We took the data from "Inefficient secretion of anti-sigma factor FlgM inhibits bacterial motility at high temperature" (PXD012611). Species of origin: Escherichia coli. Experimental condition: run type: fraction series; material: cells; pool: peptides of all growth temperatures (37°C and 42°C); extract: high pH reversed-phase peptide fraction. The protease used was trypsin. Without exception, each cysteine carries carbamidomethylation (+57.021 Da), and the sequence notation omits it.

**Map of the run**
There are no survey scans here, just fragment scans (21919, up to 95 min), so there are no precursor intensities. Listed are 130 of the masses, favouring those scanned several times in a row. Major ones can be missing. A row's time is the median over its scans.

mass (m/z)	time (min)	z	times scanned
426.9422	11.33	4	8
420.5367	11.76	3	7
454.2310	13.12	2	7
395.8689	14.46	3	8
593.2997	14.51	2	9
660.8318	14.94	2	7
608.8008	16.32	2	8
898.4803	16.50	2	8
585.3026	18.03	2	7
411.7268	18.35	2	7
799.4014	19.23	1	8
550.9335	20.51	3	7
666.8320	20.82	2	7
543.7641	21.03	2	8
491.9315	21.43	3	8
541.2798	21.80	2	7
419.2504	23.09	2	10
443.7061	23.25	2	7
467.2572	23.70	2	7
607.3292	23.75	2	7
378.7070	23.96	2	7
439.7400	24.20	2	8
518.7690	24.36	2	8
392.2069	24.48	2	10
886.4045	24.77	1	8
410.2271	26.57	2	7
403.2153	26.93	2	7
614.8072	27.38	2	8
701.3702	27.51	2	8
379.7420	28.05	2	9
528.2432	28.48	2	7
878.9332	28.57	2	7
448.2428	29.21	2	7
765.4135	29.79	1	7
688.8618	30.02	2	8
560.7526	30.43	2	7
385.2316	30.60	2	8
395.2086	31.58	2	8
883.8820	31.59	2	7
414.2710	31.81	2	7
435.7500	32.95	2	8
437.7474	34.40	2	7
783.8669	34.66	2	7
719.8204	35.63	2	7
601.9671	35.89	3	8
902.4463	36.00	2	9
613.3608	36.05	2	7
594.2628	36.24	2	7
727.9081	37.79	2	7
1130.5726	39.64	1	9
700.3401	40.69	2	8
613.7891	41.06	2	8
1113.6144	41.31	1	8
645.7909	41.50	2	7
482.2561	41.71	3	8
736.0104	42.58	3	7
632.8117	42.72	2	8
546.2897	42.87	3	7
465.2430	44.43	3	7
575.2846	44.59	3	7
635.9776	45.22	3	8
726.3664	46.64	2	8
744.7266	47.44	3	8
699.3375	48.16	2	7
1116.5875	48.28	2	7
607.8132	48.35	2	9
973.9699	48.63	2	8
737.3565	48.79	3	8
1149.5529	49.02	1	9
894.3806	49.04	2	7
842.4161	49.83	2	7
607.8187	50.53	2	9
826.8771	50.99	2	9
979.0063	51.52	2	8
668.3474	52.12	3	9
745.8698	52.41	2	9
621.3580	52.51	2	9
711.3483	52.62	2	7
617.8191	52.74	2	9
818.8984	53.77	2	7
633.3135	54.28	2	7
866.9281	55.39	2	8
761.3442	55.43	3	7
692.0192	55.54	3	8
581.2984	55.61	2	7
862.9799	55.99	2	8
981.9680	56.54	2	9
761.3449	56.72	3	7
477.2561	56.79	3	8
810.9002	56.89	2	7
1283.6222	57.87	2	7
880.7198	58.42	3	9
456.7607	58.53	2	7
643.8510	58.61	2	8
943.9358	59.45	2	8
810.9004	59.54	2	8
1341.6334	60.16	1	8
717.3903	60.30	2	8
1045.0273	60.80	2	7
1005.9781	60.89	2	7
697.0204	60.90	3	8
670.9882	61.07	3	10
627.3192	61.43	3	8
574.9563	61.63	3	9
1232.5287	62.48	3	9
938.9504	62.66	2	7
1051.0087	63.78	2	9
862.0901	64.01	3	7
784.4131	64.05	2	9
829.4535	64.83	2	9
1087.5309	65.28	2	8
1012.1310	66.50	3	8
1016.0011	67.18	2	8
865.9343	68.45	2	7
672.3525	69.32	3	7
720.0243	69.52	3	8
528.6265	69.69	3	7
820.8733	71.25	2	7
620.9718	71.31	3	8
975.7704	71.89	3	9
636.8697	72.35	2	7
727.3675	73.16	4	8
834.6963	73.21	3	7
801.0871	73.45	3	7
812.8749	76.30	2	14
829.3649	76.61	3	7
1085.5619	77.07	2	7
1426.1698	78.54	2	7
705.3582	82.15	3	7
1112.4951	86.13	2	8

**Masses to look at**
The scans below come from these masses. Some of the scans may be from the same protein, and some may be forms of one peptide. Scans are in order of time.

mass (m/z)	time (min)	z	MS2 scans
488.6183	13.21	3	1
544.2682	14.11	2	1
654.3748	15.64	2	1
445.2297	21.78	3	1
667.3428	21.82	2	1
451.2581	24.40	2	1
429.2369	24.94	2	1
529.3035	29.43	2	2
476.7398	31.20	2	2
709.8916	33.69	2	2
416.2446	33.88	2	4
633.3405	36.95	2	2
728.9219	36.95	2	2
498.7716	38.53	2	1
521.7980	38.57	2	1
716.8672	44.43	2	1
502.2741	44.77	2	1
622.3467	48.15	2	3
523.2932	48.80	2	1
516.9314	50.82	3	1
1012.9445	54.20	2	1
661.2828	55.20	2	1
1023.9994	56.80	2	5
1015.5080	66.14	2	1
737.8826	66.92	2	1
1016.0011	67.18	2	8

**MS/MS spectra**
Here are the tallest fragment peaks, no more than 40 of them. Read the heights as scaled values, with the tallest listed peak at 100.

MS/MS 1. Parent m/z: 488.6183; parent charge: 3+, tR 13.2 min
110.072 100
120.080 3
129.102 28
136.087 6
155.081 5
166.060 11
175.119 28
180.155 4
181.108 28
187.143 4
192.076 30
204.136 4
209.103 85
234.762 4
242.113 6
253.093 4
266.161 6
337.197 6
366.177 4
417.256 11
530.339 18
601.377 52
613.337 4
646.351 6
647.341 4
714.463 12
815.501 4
Interpreted peaks:
175.119 → y1+ +R
417.256 → y3+ +NK
530.339 → y4+ +L
601.377 → y5+ +A
714.463 → y6+ +I
815.501 → y7+ +T
209.103 → b2+ +AH
337.197 → b3+ +K
181.108 → a2+
155.081 → internal PG
242.113 → internal PGS
266.161 → internal HK
110.072 → immonium H
First choice: AHKPGSATIALNKR
Conf.: 0.99
Source protein: SsrA-binding protein (smpB, P0A834)

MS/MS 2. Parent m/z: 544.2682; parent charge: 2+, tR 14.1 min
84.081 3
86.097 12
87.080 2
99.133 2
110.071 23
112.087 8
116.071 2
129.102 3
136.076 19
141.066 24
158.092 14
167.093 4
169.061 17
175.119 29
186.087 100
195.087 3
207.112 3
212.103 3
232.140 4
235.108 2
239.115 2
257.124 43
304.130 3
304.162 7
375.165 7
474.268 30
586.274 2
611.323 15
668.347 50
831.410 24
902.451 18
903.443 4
Interpreted peaks:
175.119 → y1+ +R
304.162 → y2+ +E
474.268 → y4+ +GI
611.323 → y5+ +H
668.347 → y6+ +G
831.410 → y7+ +Y
902.451 → y8+ +A
186.087 → b2+ +AN
257.124 → b3+ +A
169.061 → b2-NH3+
239.115 → b3-H2O+
158.092 → a2+
167.093 → internal GH-CO
195.087 → internal GH
207.112 → internal AY-CO
235.108 → internal AY
86.097 → immonium L/I
110.071 → immonium H
112.087 → immonium R-NH3
136.076 → immonium Y
First choice: ANAYGHGIER
Conf.: 0.99
Source protein: Alanine racemase, catabolic (dadX, Q8X4I9)

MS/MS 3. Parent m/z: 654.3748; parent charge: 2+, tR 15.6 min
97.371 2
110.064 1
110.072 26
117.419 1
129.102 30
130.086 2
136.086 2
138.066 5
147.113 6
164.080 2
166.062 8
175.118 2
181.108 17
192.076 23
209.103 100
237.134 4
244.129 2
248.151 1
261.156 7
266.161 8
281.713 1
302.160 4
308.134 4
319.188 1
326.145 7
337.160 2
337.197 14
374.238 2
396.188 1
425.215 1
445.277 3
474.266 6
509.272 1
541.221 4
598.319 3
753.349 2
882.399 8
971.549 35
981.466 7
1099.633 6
Against scan 1, this peptide measures about 156.10 Da lighter. Shared peaks include that scan's b2+ and b3+. Shifted by that mass: scan 1's y3+ to 261.156 (y2+ here), y4+ to 374.238 (y3+ here), y5+ to 445.277 (y4+ here).
Interpreted peaks:
147.113 → y1+ +K
261.156 → y2+ +N
374.238 → y3+ +L
445.277 → y4+ +A
971.549 → y10+
209.103 → b2+ +AH
337.197 → b3+ +K
129.102 → y1-H2O+
130.086 → y1-NH3+
244.129 → y2-NH3+
319.188 → b3-H2O+
181.108 → a2+
266.161 → internal HK
110.072 → immonium H
First choice: AHKPGSATIALNK
Conf.: 0.99
Source protein: SsrA-binding protein (smpB, P0A834)

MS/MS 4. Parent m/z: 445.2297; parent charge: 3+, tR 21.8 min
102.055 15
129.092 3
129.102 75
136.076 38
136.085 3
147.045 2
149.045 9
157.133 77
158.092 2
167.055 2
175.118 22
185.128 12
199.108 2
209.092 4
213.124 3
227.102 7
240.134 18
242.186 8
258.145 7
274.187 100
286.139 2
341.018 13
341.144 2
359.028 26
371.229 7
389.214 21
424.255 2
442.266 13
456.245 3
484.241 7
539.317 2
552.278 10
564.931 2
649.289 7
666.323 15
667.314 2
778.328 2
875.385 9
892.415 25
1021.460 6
Interpreted peaks:
175.118 → y1+ +R
274.187 → y2+ +V
389.214 → y3+ +D
552.278 → y4+ +Y
666.323 → y5+ +N
892.415 → y7+ +PE
1021.460 → y8+ +E
185.128 → b2+ +AL
442.266 → b4+ +KE
539.317 → b5+ +P
158.092 → y1-NH3+
649.289 → y5-NH3+
778.328 → y6-NH3+
875.385 → y7-NH3+
424.255 → b4-H2O+
213.124 → b4-NH3++
157.133 → a2+
199.108 → internal EP-CO
209.092 → internal EP-H2O
227.102 → internal EP
240.134 → internal KE-H2O
242.186 → internal LK
258.145 → internal KE
341.144 → internal PEN
371.229 → internal LKE
484.241 → internal KEPE
102.055 → immonium E
136.076 → immonium Y
First choice: ALKEPENYDVR
Conf.: 0.99
Source protein: NADPH-dependent aldehyde reductase YqhD (yqhD, Q46856)

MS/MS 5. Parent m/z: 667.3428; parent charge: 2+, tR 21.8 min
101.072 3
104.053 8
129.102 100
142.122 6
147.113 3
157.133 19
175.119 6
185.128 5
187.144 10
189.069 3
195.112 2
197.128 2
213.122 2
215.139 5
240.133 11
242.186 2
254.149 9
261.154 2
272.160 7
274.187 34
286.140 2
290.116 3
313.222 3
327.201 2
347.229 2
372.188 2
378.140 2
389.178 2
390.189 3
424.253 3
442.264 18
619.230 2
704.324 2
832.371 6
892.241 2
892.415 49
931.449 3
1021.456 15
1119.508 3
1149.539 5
Same neutral mass as scan 4, in a different charge state and at about the same time. Shared peaks include scan 4's b2+, b4+, y1+, y2+, y7+ and y8+.
Interpreted peaks:
175.119 → y1+ +R
274.187 → y2+ +V
892.415 → y7+
1021.456 → y8+ +E
1149.539 → y9+ +K
185.128 → b2+ +AL
313.222 → b3+ +K
442.264 → b4+ +E
372.188 → y3-NH3+
389.178 → y6-H2O++
424.253 → b4-H2O+
261.154 → b5-H2O++
157.133 → a2+
242.186 → internal LK
619.230 → internal PENYD
First choice: ALKEPENYDVR
Conf.: 0.99
Source protein: NADPH-dependent aldehyde reductase YqhD (yqhD, Q46856)

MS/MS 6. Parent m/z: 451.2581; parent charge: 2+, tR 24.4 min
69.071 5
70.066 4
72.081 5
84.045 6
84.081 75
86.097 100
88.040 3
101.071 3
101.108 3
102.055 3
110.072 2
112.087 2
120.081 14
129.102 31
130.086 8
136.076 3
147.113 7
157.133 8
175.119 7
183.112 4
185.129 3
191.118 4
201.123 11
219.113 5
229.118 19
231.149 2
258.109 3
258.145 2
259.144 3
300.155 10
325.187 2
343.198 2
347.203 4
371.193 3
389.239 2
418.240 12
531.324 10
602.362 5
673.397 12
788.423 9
Interpreted peaks:
175.119 → y1+ +R
347.203 → y3+ +AT
418.240 → y4+ +A
531.324 → y5+ +I
602.362 → y6+ +A
673.397 → y7+ +A
788.423 → y8+ +D
229.118 → b2+ +ID
300.155 → b3+ +A
371.193 → b4+ +A
201.123 → a2+
343.198 → a4+
157.133 → internal AI-CO
185.129 → internal AI
258.109 → internal DAA
86.097 → immonium L/I
88.040 → immonium D
112.087 → immonium R-NH3
First choice: IDAAIAATR
Conf.: 0.99
Source protein: NADPH-dependent aldehyde reductase YqhD (yqhD, Q46856)

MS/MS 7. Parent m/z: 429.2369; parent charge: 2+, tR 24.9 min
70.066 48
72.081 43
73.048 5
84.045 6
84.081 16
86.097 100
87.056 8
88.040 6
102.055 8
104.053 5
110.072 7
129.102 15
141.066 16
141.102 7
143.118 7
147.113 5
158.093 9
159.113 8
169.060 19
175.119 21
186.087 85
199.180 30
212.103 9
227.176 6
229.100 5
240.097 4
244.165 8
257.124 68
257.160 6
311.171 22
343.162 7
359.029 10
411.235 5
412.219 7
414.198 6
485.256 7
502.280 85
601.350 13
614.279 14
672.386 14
Interpreted peaks:
175.119 → y1+ +R
502.280 → y4+ +PMV
601.350 → y5+ +V
672.386 → y6+ +A
186.087 → b2+ +AN
257.124 → b3+ +A
257.160 → y2-NH3+
485.256 → y4-NH3+
169.060 → b2-NH3+
240.097 → b3-NH3+
158.093 → a2+
229.100 → internal PM
70.066 → immonium P
72.081 → immonium V
87.056 → immonium N
104.053 → immonium M
First choice: ANAVPMVR
Conf.: 0.99
Source protein: Aerotaxis receptor (aer, P50466)

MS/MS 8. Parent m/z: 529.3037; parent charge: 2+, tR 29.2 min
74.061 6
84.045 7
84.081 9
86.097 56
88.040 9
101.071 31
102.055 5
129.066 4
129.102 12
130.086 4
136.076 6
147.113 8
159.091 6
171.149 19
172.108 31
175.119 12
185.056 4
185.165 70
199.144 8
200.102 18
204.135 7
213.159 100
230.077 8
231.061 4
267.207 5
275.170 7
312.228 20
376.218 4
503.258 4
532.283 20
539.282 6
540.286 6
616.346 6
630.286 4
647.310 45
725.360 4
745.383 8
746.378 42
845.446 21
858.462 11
Interpreted peaks:
175.119 → y1+ +R
532.283 → y6+
647.310 → y7+ +D
746.378 → y8+ +V
845.446 → y9+ +V
213.159 → b2+ +VL
312.228 → b3+ +V
630.286 → y7-NH3+
185.165 → a2+
171.149 → internal VV-CO
199.144 → internal VV
86.097 → immonium L/I
88.040 → immonium D
First choice: VLVVDGGGSVR
Conf.: 0.99
Source protein: Regulator of ribonuclease activity A (rraA, P0A8R2)
Probable second peptide in the scan: DNTWYTGAK/2 at m/z 528.24, with y1+ 147.113, b2+ 230.077, y3+ 275.170, y4+ 376.218, y5+ 539.282, y6+ 725.360

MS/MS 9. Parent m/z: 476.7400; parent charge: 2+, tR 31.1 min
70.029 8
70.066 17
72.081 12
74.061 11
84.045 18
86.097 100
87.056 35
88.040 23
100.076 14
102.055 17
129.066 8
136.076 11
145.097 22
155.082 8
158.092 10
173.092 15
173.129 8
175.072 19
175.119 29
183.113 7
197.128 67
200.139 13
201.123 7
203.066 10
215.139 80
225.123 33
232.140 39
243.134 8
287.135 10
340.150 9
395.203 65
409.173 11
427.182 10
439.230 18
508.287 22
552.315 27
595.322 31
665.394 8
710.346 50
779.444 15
Interpreted peaks:
175.119 → y1+ +R
232.140 → y2+ +G
395.203 → y3+ +Y
508.287 → y4+ +L
595.322 → y5+ +S
710.346 → y6+ +D
243.134 → b2+ +EL
158.092 → y1-NH3+
225.123 → b2-H2O+
340.150 → b3-H2O+
427.182 → b4-H2O+
102.055 → a1+
215.139 → a2+
173.129 → internal SL-CO
175.072 → internal DS-CO
183.113 → internal SL-H2O
201.123 → internal SL
203.066 → internal DS
84.045 → immonium E-H2O
86.097 → immonium L/I
88.040 → immonium D
136.076 → immonium Y
First choice: ELDSLYGR
Conf.: 0.99
Source protein: SsrA-binding protein (smpB, P0A834)
Probable second peptide in the scan: ATNLLYTR/2 at m/z 476.27, with b2+ 173.092, b3+ 287.135, y3+ 439.230, y4+ 552.315, y5+ 665.394, y6+ 779.444

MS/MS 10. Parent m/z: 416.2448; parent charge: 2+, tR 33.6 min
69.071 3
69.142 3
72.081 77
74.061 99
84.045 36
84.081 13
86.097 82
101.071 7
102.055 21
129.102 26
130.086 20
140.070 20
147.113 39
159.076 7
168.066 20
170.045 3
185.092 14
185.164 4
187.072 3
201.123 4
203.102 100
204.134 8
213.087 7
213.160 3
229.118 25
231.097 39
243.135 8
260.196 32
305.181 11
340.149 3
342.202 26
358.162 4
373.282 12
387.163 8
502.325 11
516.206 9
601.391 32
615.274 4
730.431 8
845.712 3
Interpreted peaks:
147.113 → y1+ +K
260.196 → y2+ +L
373.282 → y3+ +L
502.325 → y4+ +E
601.391 → y5+ +V
730.431 → y6+ +E
231.097 → b2+ +TE
129.102 → y1-H2O+
130.086 → y1-NH3+
213.087 → b2-H2O+
74.061 → a1+
203.102 → a2+
201.123 → internal EV-CO
229.118 → internal EV
243.135 → internal EL
340.149 → internal EVE-H2O
342.202 → internal VEL
358.162 → internal EVE
72.081 → immonium V
84.045 → immonium E-H2O
84.081 → immonium K-NH3
86.097 → immonium L/I
102.055 → immonium E
First choice: TEVELLK
Conf.: 0.99
Source protein: DNA-directed RNA polymerase subunit alpha (rpoA, P0A7Z6)
Probable second peptide in the scan: RDDEVIVLTGK/3 at m/z 415.57, with y2+ 204.134, y3+ 305.181, b3+ 387.163, b4+ 516.206, b5+ 615.274

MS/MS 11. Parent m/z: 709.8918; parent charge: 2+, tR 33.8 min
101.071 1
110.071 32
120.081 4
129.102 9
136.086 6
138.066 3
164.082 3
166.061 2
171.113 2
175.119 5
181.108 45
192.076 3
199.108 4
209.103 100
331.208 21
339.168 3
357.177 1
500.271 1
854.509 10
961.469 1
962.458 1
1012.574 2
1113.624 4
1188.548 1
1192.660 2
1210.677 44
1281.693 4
Interpreted peaks:
175.119 → y1+ +R
331.208 → y3+ +GV
854.509 → y8+
1012.574 → y10+ +GT
1113.624 → y11+ +T
1210.677 → y12+ +P
209.103 → b2+ +HA
1192.660 → y12-H2O+
181.108 → a2+
171.113 → internal PT-CO
199.108 → internal PT
357.177 → internal PTGT
110.071 → immonium H
First choice: HAPTGTPVLVDGVR
Conf.: 0.99
Source protein: Alanine racemase, catabolic (dadX, Q8X4I9)

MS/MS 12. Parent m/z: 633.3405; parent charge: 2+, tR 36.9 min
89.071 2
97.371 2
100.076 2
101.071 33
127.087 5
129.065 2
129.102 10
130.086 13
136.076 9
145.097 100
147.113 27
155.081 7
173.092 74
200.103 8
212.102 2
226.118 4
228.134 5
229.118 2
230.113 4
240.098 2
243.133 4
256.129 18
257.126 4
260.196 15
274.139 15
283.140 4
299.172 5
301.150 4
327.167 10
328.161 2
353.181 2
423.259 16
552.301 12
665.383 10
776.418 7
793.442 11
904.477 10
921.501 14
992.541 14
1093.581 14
Interpreted peaks:
147.113 → y1+ +K
260.196 → y2+ +L
423.259 → y3+ +Y
552.301 → y4+ +E
665.383 → y5+ +L
793.442 → y6+ +Q
921.501 → y7+ +Q
992.541 → y8+ +A
1093.581 → y9+ +T
173.092 → b2+ +TA
274.139 → b3+ +T
129.102 → y1-H2O+
130.086 → y1-NH3+
776.418 → y6-NH3+
904.477 → y7-NH3+
155.081 → b2-H2O+
256.129 → b3-H2O+
327.167 → b4-H2O+
145.097 → a2+
200.103 → internal AQ
243.133 → internal LE
257.126 → internal QQ
283.140 → internal TAQ-H2O
301.150 → internal TAQ
328.161 → internal AQQ
101.071 → immonium Q
136.076 → immonium Y
First choice: TATAQQLEYLK
Conf.: 0.99
Source protein: Adenine phosphoribosyltransferase (apt, Q8XD48)

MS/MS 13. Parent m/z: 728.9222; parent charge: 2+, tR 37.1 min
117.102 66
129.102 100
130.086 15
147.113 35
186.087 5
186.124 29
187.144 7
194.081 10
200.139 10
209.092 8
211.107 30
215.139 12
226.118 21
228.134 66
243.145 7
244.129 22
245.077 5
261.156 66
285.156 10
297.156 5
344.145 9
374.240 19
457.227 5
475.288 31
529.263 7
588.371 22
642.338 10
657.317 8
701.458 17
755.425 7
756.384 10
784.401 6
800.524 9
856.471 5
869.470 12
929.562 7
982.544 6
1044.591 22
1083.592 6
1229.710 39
Interpreted peaks:
147.113 → y1+ +K
261.156 → y2+ +N
374.240 → y3+ +L
475.288 → y4+ +T
588.371 → y5+ +L
701.458 → y6+ +I
800.524 → y7+ +V
929.562 → y8+ +E
1044.591 → y9+ +D
1229.710 → y11+ +GK
228.134 → b2+ +VQ
285.156 → b3+ +G
657.317 → b6+ +KDE
756.384 → b7+ +V
869.470 → b8+ +I
982.544 → b9+ +L
1083.592 → b10+ +T
129.102 → y1-H2O+
130.086 → y1-NH3+
243.145 → y2-H2O+
244.129 → y2-NH3+
211.107 → b2-NH3+
200.139 → a2+
186.087 → internal QG
186.124 → internal GK
187.144 → internal LT-CO
215.139 → internal LT
245.077 → internal DE
344.145 → internal DEV
457.227 → internal DEVI
First choice: VQGKDEVILTLNK
Conf.: 0.99
Source protein: DNA-directed RNA polymerase subunit alpha (rpoA, P0A7Z6)

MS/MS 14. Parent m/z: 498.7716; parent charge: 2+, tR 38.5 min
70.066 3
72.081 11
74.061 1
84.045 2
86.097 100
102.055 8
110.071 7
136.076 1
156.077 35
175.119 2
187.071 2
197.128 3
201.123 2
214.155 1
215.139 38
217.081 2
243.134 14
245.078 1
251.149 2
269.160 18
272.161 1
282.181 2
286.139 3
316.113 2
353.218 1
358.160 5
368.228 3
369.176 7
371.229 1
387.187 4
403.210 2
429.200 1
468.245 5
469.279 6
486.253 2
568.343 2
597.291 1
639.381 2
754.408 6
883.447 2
Interpreted peaks:
156.077 → y1+ +H
269.160 → y2+ +L
368.228 → y3+ +V
469.279 → y4+ +T
568.343 → y5+ +V
639.381 → y6+ +A
754.408 → y7+ +D
883.447 → y8+ +E
243.134 → b2+ +LE
358.160 → b3+ +D
429.200 → b4+ +A
251.149 → y2-H2O+
215.139 → a2+
187.071 → internal DA
201.123 → internal VT
217.081 → internal ED-CO
245.078 → internal ED
272.161 → internal AVT
286.139 → internal DAV
316.113 → internal EDA
371.229 → internal AVTV
387.187 → internal DAVT
72.081 → immonium V
74.061 → immonium T
84.045 → immonium E-H2O
86.097 → immonium L/I
102.055 → immonium E
110.071 → immonium H
First choice: LEDAVTVLH
Conf.: 0.99
Source protein: Aerotaxis receptor (aer, P50466)

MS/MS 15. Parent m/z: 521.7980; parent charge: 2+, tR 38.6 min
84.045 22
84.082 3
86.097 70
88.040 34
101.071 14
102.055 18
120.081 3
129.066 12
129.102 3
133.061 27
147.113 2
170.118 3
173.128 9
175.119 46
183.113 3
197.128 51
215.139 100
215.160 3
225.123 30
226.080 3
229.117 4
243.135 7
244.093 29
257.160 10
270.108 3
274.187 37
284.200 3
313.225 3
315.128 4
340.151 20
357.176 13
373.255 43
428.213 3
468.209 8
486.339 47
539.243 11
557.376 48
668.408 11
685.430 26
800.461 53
Interpreted peaks:
175.119 → y1+ +R
274.187 → y2+ +V
373.255 → y3+ +V
486.339 → y4+ +L
557.376 → y5+ +A
685.430 → y6+ +Q
800.461 → y7+ +D
243.135 → b2+ +EL
257.160 → y2-NH3+
668.408 → y6-NH3+
225.123 → b2-H2O+
340.151 → b3-H2O+
468.209 → b4-H2O+
539.243 → b5-H2O+
102.055 → a1+
215.139 → a2+
229.117 → internal LD
244.093 → internal DQ
315.128 → internal DQA
357.176 → internal LDQ
428.213 → internal LDQA
84.045 → immonium E-H2O
86.097 → immonium L/I
88.040 → immonium D
101.071 → immonium Q
First choice: ELDQALVVR
Conf.: 0.99
Source protein: G/U mismatch-specific DNA glycosylase (mug, P0A9H1)

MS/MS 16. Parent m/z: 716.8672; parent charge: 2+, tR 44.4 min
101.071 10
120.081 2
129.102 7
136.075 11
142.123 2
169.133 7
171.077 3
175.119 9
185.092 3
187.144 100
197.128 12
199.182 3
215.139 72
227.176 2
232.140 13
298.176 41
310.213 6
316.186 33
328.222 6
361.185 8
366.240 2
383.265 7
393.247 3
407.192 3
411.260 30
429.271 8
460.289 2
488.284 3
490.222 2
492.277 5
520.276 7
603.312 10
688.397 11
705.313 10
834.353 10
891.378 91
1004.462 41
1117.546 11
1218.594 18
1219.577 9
Interpreted peaks:
175.119 → y1+ +R
232.140 → y2+ +G
361.185 → y3+ +E
490.222 → y4+ +E
705.313 → y6+ +NT
834.353 → y7+ +E
891.378 → y8+ +G
1004.462 → y9+ +L
1117.546 → y10+ +L
1218.594 → y11+ +T
215.139 → b2+ +TL
316.186 → b3+ +T
429.271 → b4+ +L
197.128 → b2-H2O+
298.176 → b3-H2O+
411.260 → b4-H2O+
187.144 → a2+
199.182 → internal LL-CO
227.176 → internal LL
310.213 → internal LTL-H2O
328.222 → internal LTL
First choice: TLTLLGENTEEGR
Conf.: 0.99
Source protein: Probable protease SohB (sohB, P0AG14)

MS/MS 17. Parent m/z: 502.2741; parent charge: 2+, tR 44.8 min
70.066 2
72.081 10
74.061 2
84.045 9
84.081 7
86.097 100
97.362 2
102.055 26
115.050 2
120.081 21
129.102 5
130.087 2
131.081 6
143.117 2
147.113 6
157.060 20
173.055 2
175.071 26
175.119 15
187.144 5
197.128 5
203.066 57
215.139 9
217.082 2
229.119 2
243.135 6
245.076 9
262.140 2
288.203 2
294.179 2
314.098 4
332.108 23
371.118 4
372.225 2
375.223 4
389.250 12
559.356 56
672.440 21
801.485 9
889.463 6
Interpreted peaks:
175.119 → y1+ +R
288.203 → y2+ +L
389.250 → y3+ +T
559.356 → y5+ +GL
672.440 → y6+ +L
801.485 → y7+ +E
203.066 → b2+ +SD
332.108 → b3+ +E
372.225 → y3-NH3+
314.098 → b3-H2O+
175.071 → a2+
187.144 → internal LT-CO
197.128 → internal LT-H2O
215.139 → internal LT
217.082 → internal DE-CO
243.135 → internal EL
245.076 → internal DE
74.061 → immonium T
84.045 → immonium E-H2O
86.097 → immonium L/I
102.055 → immonium E
First choice: SDELGLTLR
Conf.: 0.99
Source protein: Aerotaxis receptor (aer, P50466)

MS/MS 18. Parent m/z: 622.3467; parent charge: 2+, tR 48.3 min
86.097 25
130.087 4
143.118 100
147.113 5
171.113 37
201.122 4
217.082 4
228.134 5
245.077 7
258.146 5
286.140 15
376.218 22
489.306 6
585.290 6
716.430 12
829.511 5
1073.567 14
Interpreted peaks:
147.113 → y1+ +K
376.218 → y3+ +TQ
489.306 → y4+ +I
716.430 → y6+ +NL
829.511 → y7+ +L
171.113 → b2+ +AV
286.140 → b3+ +D
130.087 → y1-NH3+
143.118 → a2+
258.146 → a3+
217.082 → internal DE-CO
228.134 → internal LN
245.077 → internal DE
86.097 → immonium L/I
First choice: AVDELNLITQK
Conf.: 0.99
Source protein: Aerotaxis receptor (aer, P50466)

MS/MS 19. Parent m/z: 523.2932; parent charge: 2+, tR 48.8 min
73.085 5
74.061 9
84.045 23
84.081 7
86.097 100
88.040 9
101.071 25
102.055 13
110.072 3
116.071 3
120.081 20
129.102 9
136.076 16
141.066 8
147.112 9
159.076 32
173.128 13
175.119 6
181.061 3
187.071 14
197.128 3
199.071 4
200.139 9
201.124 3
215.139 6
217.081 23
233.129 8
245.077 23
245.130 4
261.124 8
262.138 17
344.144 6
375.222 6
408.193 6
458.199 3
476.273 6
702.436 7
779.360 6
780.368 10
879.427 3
Interpreted peaks:
147.112 → y1+ +K
262.138 → y2+ +N(+0.98)
375.222 → y3+ +L
476.273 → y4+ +T
702.436 → y6+ +IL
245.077 → b2+ +DE
344.144 → b3+ +V
129.102 → y1-H2O+
88.040 → a1+
217.081 → a2+
197.128 → internal LT-H2O
215.139 → internal LT
74.061 → immonium T
84.045 → immonium E-H2O
84.081 → immonium K-NH3
86.097 → immonium L/I
102.055 → immonium E
First choice: DEVILTLN(+0.98)K
Conf.: 0.99
Source protein: DNA-directed RNA polymerase subunit alpha (rpoA, P0A7Z6)

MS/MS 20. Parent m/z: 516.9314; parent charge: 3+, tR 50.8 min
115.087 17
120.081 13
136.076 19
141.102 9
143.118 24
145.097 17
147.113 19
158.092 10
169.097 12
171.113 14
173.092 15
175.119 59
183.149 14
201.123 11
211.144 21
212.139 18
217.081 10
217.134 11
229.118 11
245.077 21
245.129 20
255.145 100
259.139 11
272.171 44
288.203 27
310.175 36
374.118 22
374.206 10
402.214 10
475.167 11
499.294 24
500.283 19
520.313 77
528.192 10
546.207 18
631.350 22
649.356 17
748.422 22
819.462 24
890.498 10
Interpreted peaks:
147.113 → y1+ +K
310.175 → y2+ +Y
520.313 → y4+ +PL
649.356 → y5+ +E
748.422 → y6+ +V
819.462 → y7+ +A
890.498 → y8+ +A
173.092 → b2+ +AT
546.207 → b5+ +DEE
631.350 → y5-H2O+
528.192 → b5-H2O+
145.097 → a2+
374.118 → internal DEE
374.206 → internal PLY
475.167 → internal TDEE
136.076 → immonium Y
First choice: ATDEEIAAVEPLYK
Conf.: 0.99
Source protein: Aerotaxis receptor (aer, P50466)

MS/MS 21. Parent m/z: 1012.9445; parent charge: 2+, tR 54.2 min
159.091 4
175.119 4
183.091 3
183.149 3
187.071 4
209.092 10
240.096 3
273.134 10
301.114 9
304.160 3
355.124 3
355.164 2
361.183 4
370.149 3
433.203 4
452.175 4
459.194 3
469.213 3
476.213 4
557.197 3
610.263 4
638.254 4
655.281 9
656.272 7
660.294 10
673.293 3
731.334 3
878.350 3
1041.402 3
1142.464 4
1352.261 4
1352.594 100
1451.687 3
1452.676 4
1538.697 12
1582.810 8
Interpreted peaks:
175.119 → y1+ +R
304.160 → y2+ +E
433.203 → y3+ +E
878.350 → y7+
1041.402 → y8+ +Y
1142.464 → y9+ +T
1352.594 → y11+ +PL
1538.697 → y13+ +SV
187.071 → b2+ +GE
301.114 → b3+ +N
673.293 → b6+ +WSV
557.197 → b5-NH3+
655.281 → b6-H2O+
656.272 → b6-NH3+
159.091 → immonium W
First choice: GENWSVPLTYSENDEER
Conf.: 0.99
Source protein: Type IV methyl-directed restriction enzyme EcoKMcrB subunit (mcrB, P15005)

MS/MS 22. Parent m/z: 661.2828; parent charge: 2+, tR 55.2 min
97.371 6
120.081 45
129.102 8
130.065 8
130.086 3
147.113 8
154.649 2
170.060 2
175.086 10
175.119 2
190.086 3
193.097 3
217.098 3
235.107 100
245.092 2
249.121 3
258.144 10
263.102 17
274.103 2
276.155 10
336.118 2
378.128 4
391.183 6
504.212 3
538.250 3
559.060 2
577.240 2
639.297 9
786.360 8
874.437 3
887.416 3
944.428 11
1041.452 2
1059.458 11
Interpreted peaks:
147.113 → y1+ +K
276.155 → y2+ +E
391.183 → y3+ +D
538.250 → y4+ +F
639.297 → y5+ +T
786.360 → y6+ +F
887.416 → y7+ +T
944.428 → y8+ +G
1059.458 → y9+ +D
263.102 → b2+ +DF
378.128 → b3+ +D
129.102 → y1-H2O+
130.086 → y1-NH3+
258.144 → y2-H2O+
1041.452 → y9-H2O+
245.092 → b2-H2O+
235.107 → a2+
249.121 → internal TF
274.103 → internal DGT
120.081 → immonium F
First choice: DFDGTFTFDEK
Conf.: 0.99
Source protein: Protein YceI (yceI, P0A8X3)

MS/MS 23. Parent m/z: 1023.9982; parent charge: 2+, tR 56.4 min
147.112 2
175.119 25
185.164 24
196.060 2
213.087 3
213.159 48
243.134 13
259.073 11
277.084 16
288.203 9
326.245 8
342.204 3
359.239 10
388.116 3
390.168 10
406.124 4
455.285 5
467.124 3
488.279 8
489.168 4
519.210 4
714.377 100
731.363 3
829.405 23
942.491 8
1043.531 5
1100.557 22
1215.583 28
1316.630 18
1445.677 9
Interpreted peaks:
175.119 → y1+ +R
288.203 → y2+ +I
359.239 → y3+ +A
488.279 → y4+ +E
714.377 → y6+ +PE
829.405 → y7+ +D
942.491 → y8+ +I
1043.531 → y9+ +T
1100.557 → y10+ +G
1215.583 → y11+ +N(+0.98)
1316.630 → y12+ +T
1445.677 → y13+ +E
213.159 → b2+ +LV
326.245 → b3+ +I
455.285 → b4+ +E
731.363 → b6+ +M(+15.99)E
185.164 → a2+
213.087 → internal DP
243.134 → internal IE
259.073 → internal EM(+15.99)-H2O
277.084 → internal EM(+15.99)
342.204 → internal VIE
388.116 → internal EM(+15.99)E-H2O
390.168 → internal IEM(+15.99)
406.124 → internal EM(+15.99)E
519.210 → internal IEM(+15.99)E
First choice: LVIEM(+15.99)ETN(+0.98)GTIDPEEAIR
Conf.: 0.99
Source protein: DNA-directed RNA polymerase subunit alpha (rpoA, P0A7Z6)

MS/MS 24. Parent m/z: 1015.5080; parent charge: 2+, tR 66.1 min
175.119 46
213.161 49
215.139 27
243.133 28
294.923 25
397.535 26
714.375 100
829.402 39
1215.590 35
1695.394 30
Relative to scan 23, this peptide measures about 16.98 Da lighter. The peaks in common include that scan's b2+, y1+, y6+ and y7+.
Interpreted peaks:
175.119 → y1+ +R
714.375 → y6+
829.402 → y7+ +D
213.161 → b2+ +LV
215.139 → internal TI
243.133 → internal IE
First choice: LVIEMETNGTIDPEEAIR
Conf.: 0.60
Source protein: DNA-directed RNA polymerase subunit alpha (rpoA, P0A7Z6), if the peptide is right

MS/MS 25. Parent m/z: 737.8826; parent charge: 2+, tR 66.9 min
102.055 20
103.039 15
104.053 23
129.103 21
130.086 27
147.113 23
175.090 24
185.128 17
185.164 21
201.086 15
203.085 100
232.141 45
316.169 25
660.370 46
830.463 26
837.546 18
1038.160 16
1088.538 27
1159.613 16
Interpreted peaks:
232.141 → y2+ +GR
660.370 → y6+
830.463 → y8+ +AV
1159.613 → y11+ +AEE
203.085 → b2+ +MA
316.169 → b3+ +L
175.090 → a2+
185.128 → internal AL
201.086 → internal AE
102.055 → immonium E
104.053 → immonium M
First choice: MALAEEAVTIVDGR
Conf.: 0.90
Source protein: Probable 2-dehydro-3-deoxy-D-pentonate aldolase YjhH (yjhH, P39359)

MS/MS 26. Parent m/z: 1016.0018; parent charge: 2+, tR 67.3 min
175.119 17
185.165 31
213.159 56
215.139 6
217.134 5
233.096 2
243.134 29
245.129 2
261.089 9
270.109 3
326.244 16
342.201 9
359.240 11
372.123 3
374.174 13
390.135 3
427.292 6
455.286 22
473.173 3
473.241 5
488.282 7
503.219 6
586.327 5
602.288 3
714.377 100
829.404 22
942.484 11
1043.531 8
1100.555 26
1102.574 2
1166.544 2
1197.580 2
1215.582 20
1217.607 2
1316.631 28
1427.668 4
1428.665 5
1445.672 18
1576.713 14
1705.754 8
Against scan 23, the neutral mass is about 15.99 Da lighter. The peaks in common include that scan's y6+, y7+, y8+, y9+, y10+, y11+, y12+ and y13+.
Interpreted peaks:
175.119 → y1+ +R
359.240 → y3+ +AI
488.282 → y4+ +E
714.377 → y6+ +PE
829.404 → y7+ +D
942.484 → y8+ +I
1043.531 → y9+ +T
1100.555 → y10+ +G
1215.582 → y11+ +N(+0.98)
1316.631 → y12+ +T
1445.672 → y13+ +E
1576.713 → y14+ +M
1705.754 → y15+ +E
213.159 → b2+ +LV
326.244 → b3+ +I
455.286 → b4+ +E
586.327 → b5+ +M
1197.580 → y11-H2O+
1427.668 → y13-H2O+
185.165 → a2+
427.292 → a4+
215.139 → internal TI
233.096 → internal EM-CO
243.134 → internal IE
261.089 → internal EM
342.201 → internal VIE
372.123 → internal EME-H2O
374.174 → internal IEM
390.135 → internal EME
473.241 → internal VIEM
503.219 → internal IEME
1428.665 → y13-H2O+ isotope
First choice: LVIEMETN(+0.98)GTIDPEEAIR
Conf.: 0.99
Source protein: DNA-directed RNA polymerase subunit alpha (rpoA, P0A7Z6)

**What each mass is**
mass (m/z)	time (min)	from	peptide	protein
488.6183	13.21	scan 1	AHKPGSATIALNKR	smpB
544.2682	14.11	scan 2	ANAYGHGIER	dadX
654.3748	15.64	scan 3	AHKPGSATIALNK	smpB
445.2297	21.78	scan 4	ALKEPENYDVR	yqhD
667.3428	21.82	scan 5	ALKEPENYDVR	yqhD
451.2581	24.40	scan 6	IDAAIAATR	yqhD
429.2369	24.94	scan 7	ANAVPMVR	aer
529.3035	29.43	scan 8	VLVVDGGGSVR	rraA
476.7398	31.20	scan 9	ELDSLYGR	smpB
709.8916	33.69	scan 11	HAPTGTPVLVDGVR	dadX
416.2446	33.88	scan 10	TEVELLK	rpoA
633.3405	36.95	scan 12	TATAQQLEYLK	apt
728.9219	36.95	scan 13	VQGKDEVILTLNK	rpoA
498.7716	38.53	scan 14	LEDAVTVLH	aer
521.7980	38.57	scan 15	ELDQALVVR	mug
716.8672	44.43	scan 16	TLTLLGENTEEGR	sohB
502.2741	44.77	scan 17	SDELGLTLR	aer
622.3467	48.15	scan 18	AVDELNLITQK	aer
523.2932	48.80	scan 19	DEVILTLN(+0.98)K	rpoA
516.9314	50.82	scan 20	ATDEEIAAVEPLYK	aer
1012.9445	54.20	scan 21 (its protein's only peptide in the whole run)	GENWSVPLTYSENDEER	mcrB (rests on one peptide)
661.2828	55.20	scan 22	DFDGTFTFDEK	yceI
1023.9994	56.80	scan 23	LVIEM(+15.99)ETN(+0.98)GTIDPEEAIR	rpoA
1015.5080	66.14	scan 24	LVIEMETNGTIDPEEAIR (uncertain)	rpoA, if the peptide is right
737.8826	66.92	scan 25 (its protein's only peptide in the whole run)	MALAEEAVTIVDGR	yjhH (rests on one peptide)
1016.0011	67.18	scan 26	LVIEMETN(+0.98)GTIDPEEAIR	rpoA

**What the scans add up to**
- Scans 1, 3 and 9: 3 peptides of SsrA-binding protein (smpB, P0A834). These scans cover residues 6-19 and 96-103 of its 160 residues.
- Scans 2 and 11: 2 peptides of Alanine racemase, catabolic (dadX, Q8X4I9). These scans cover residues 36-45 and 279-292 of its 356 residues.
- Scans 4, 5 and 6: 2 peptides of NADPH-dependent aldehyde reductase YqhD (yqhD, Q46856). These scans cover residues 231-241 and 323-331 of its 387 residues.
- Scans 7, 14, 17, 18 and 20: 5 peptides of Aerotaxis receptor (aer, P50466). These scans cover residues 97-104, 118-131, 236-244, 466-476 and 498-506 of its 506 residues.
- Scans 10, 13, 19, 23 and 26: 4 peptides of DNA-directed RNA polymerase subunit alpha (rpoA, P0A7Z6). These scans cover residues 92-104, 201-218 and 285-291 of its 329 residues. Scan 24 may belong here too.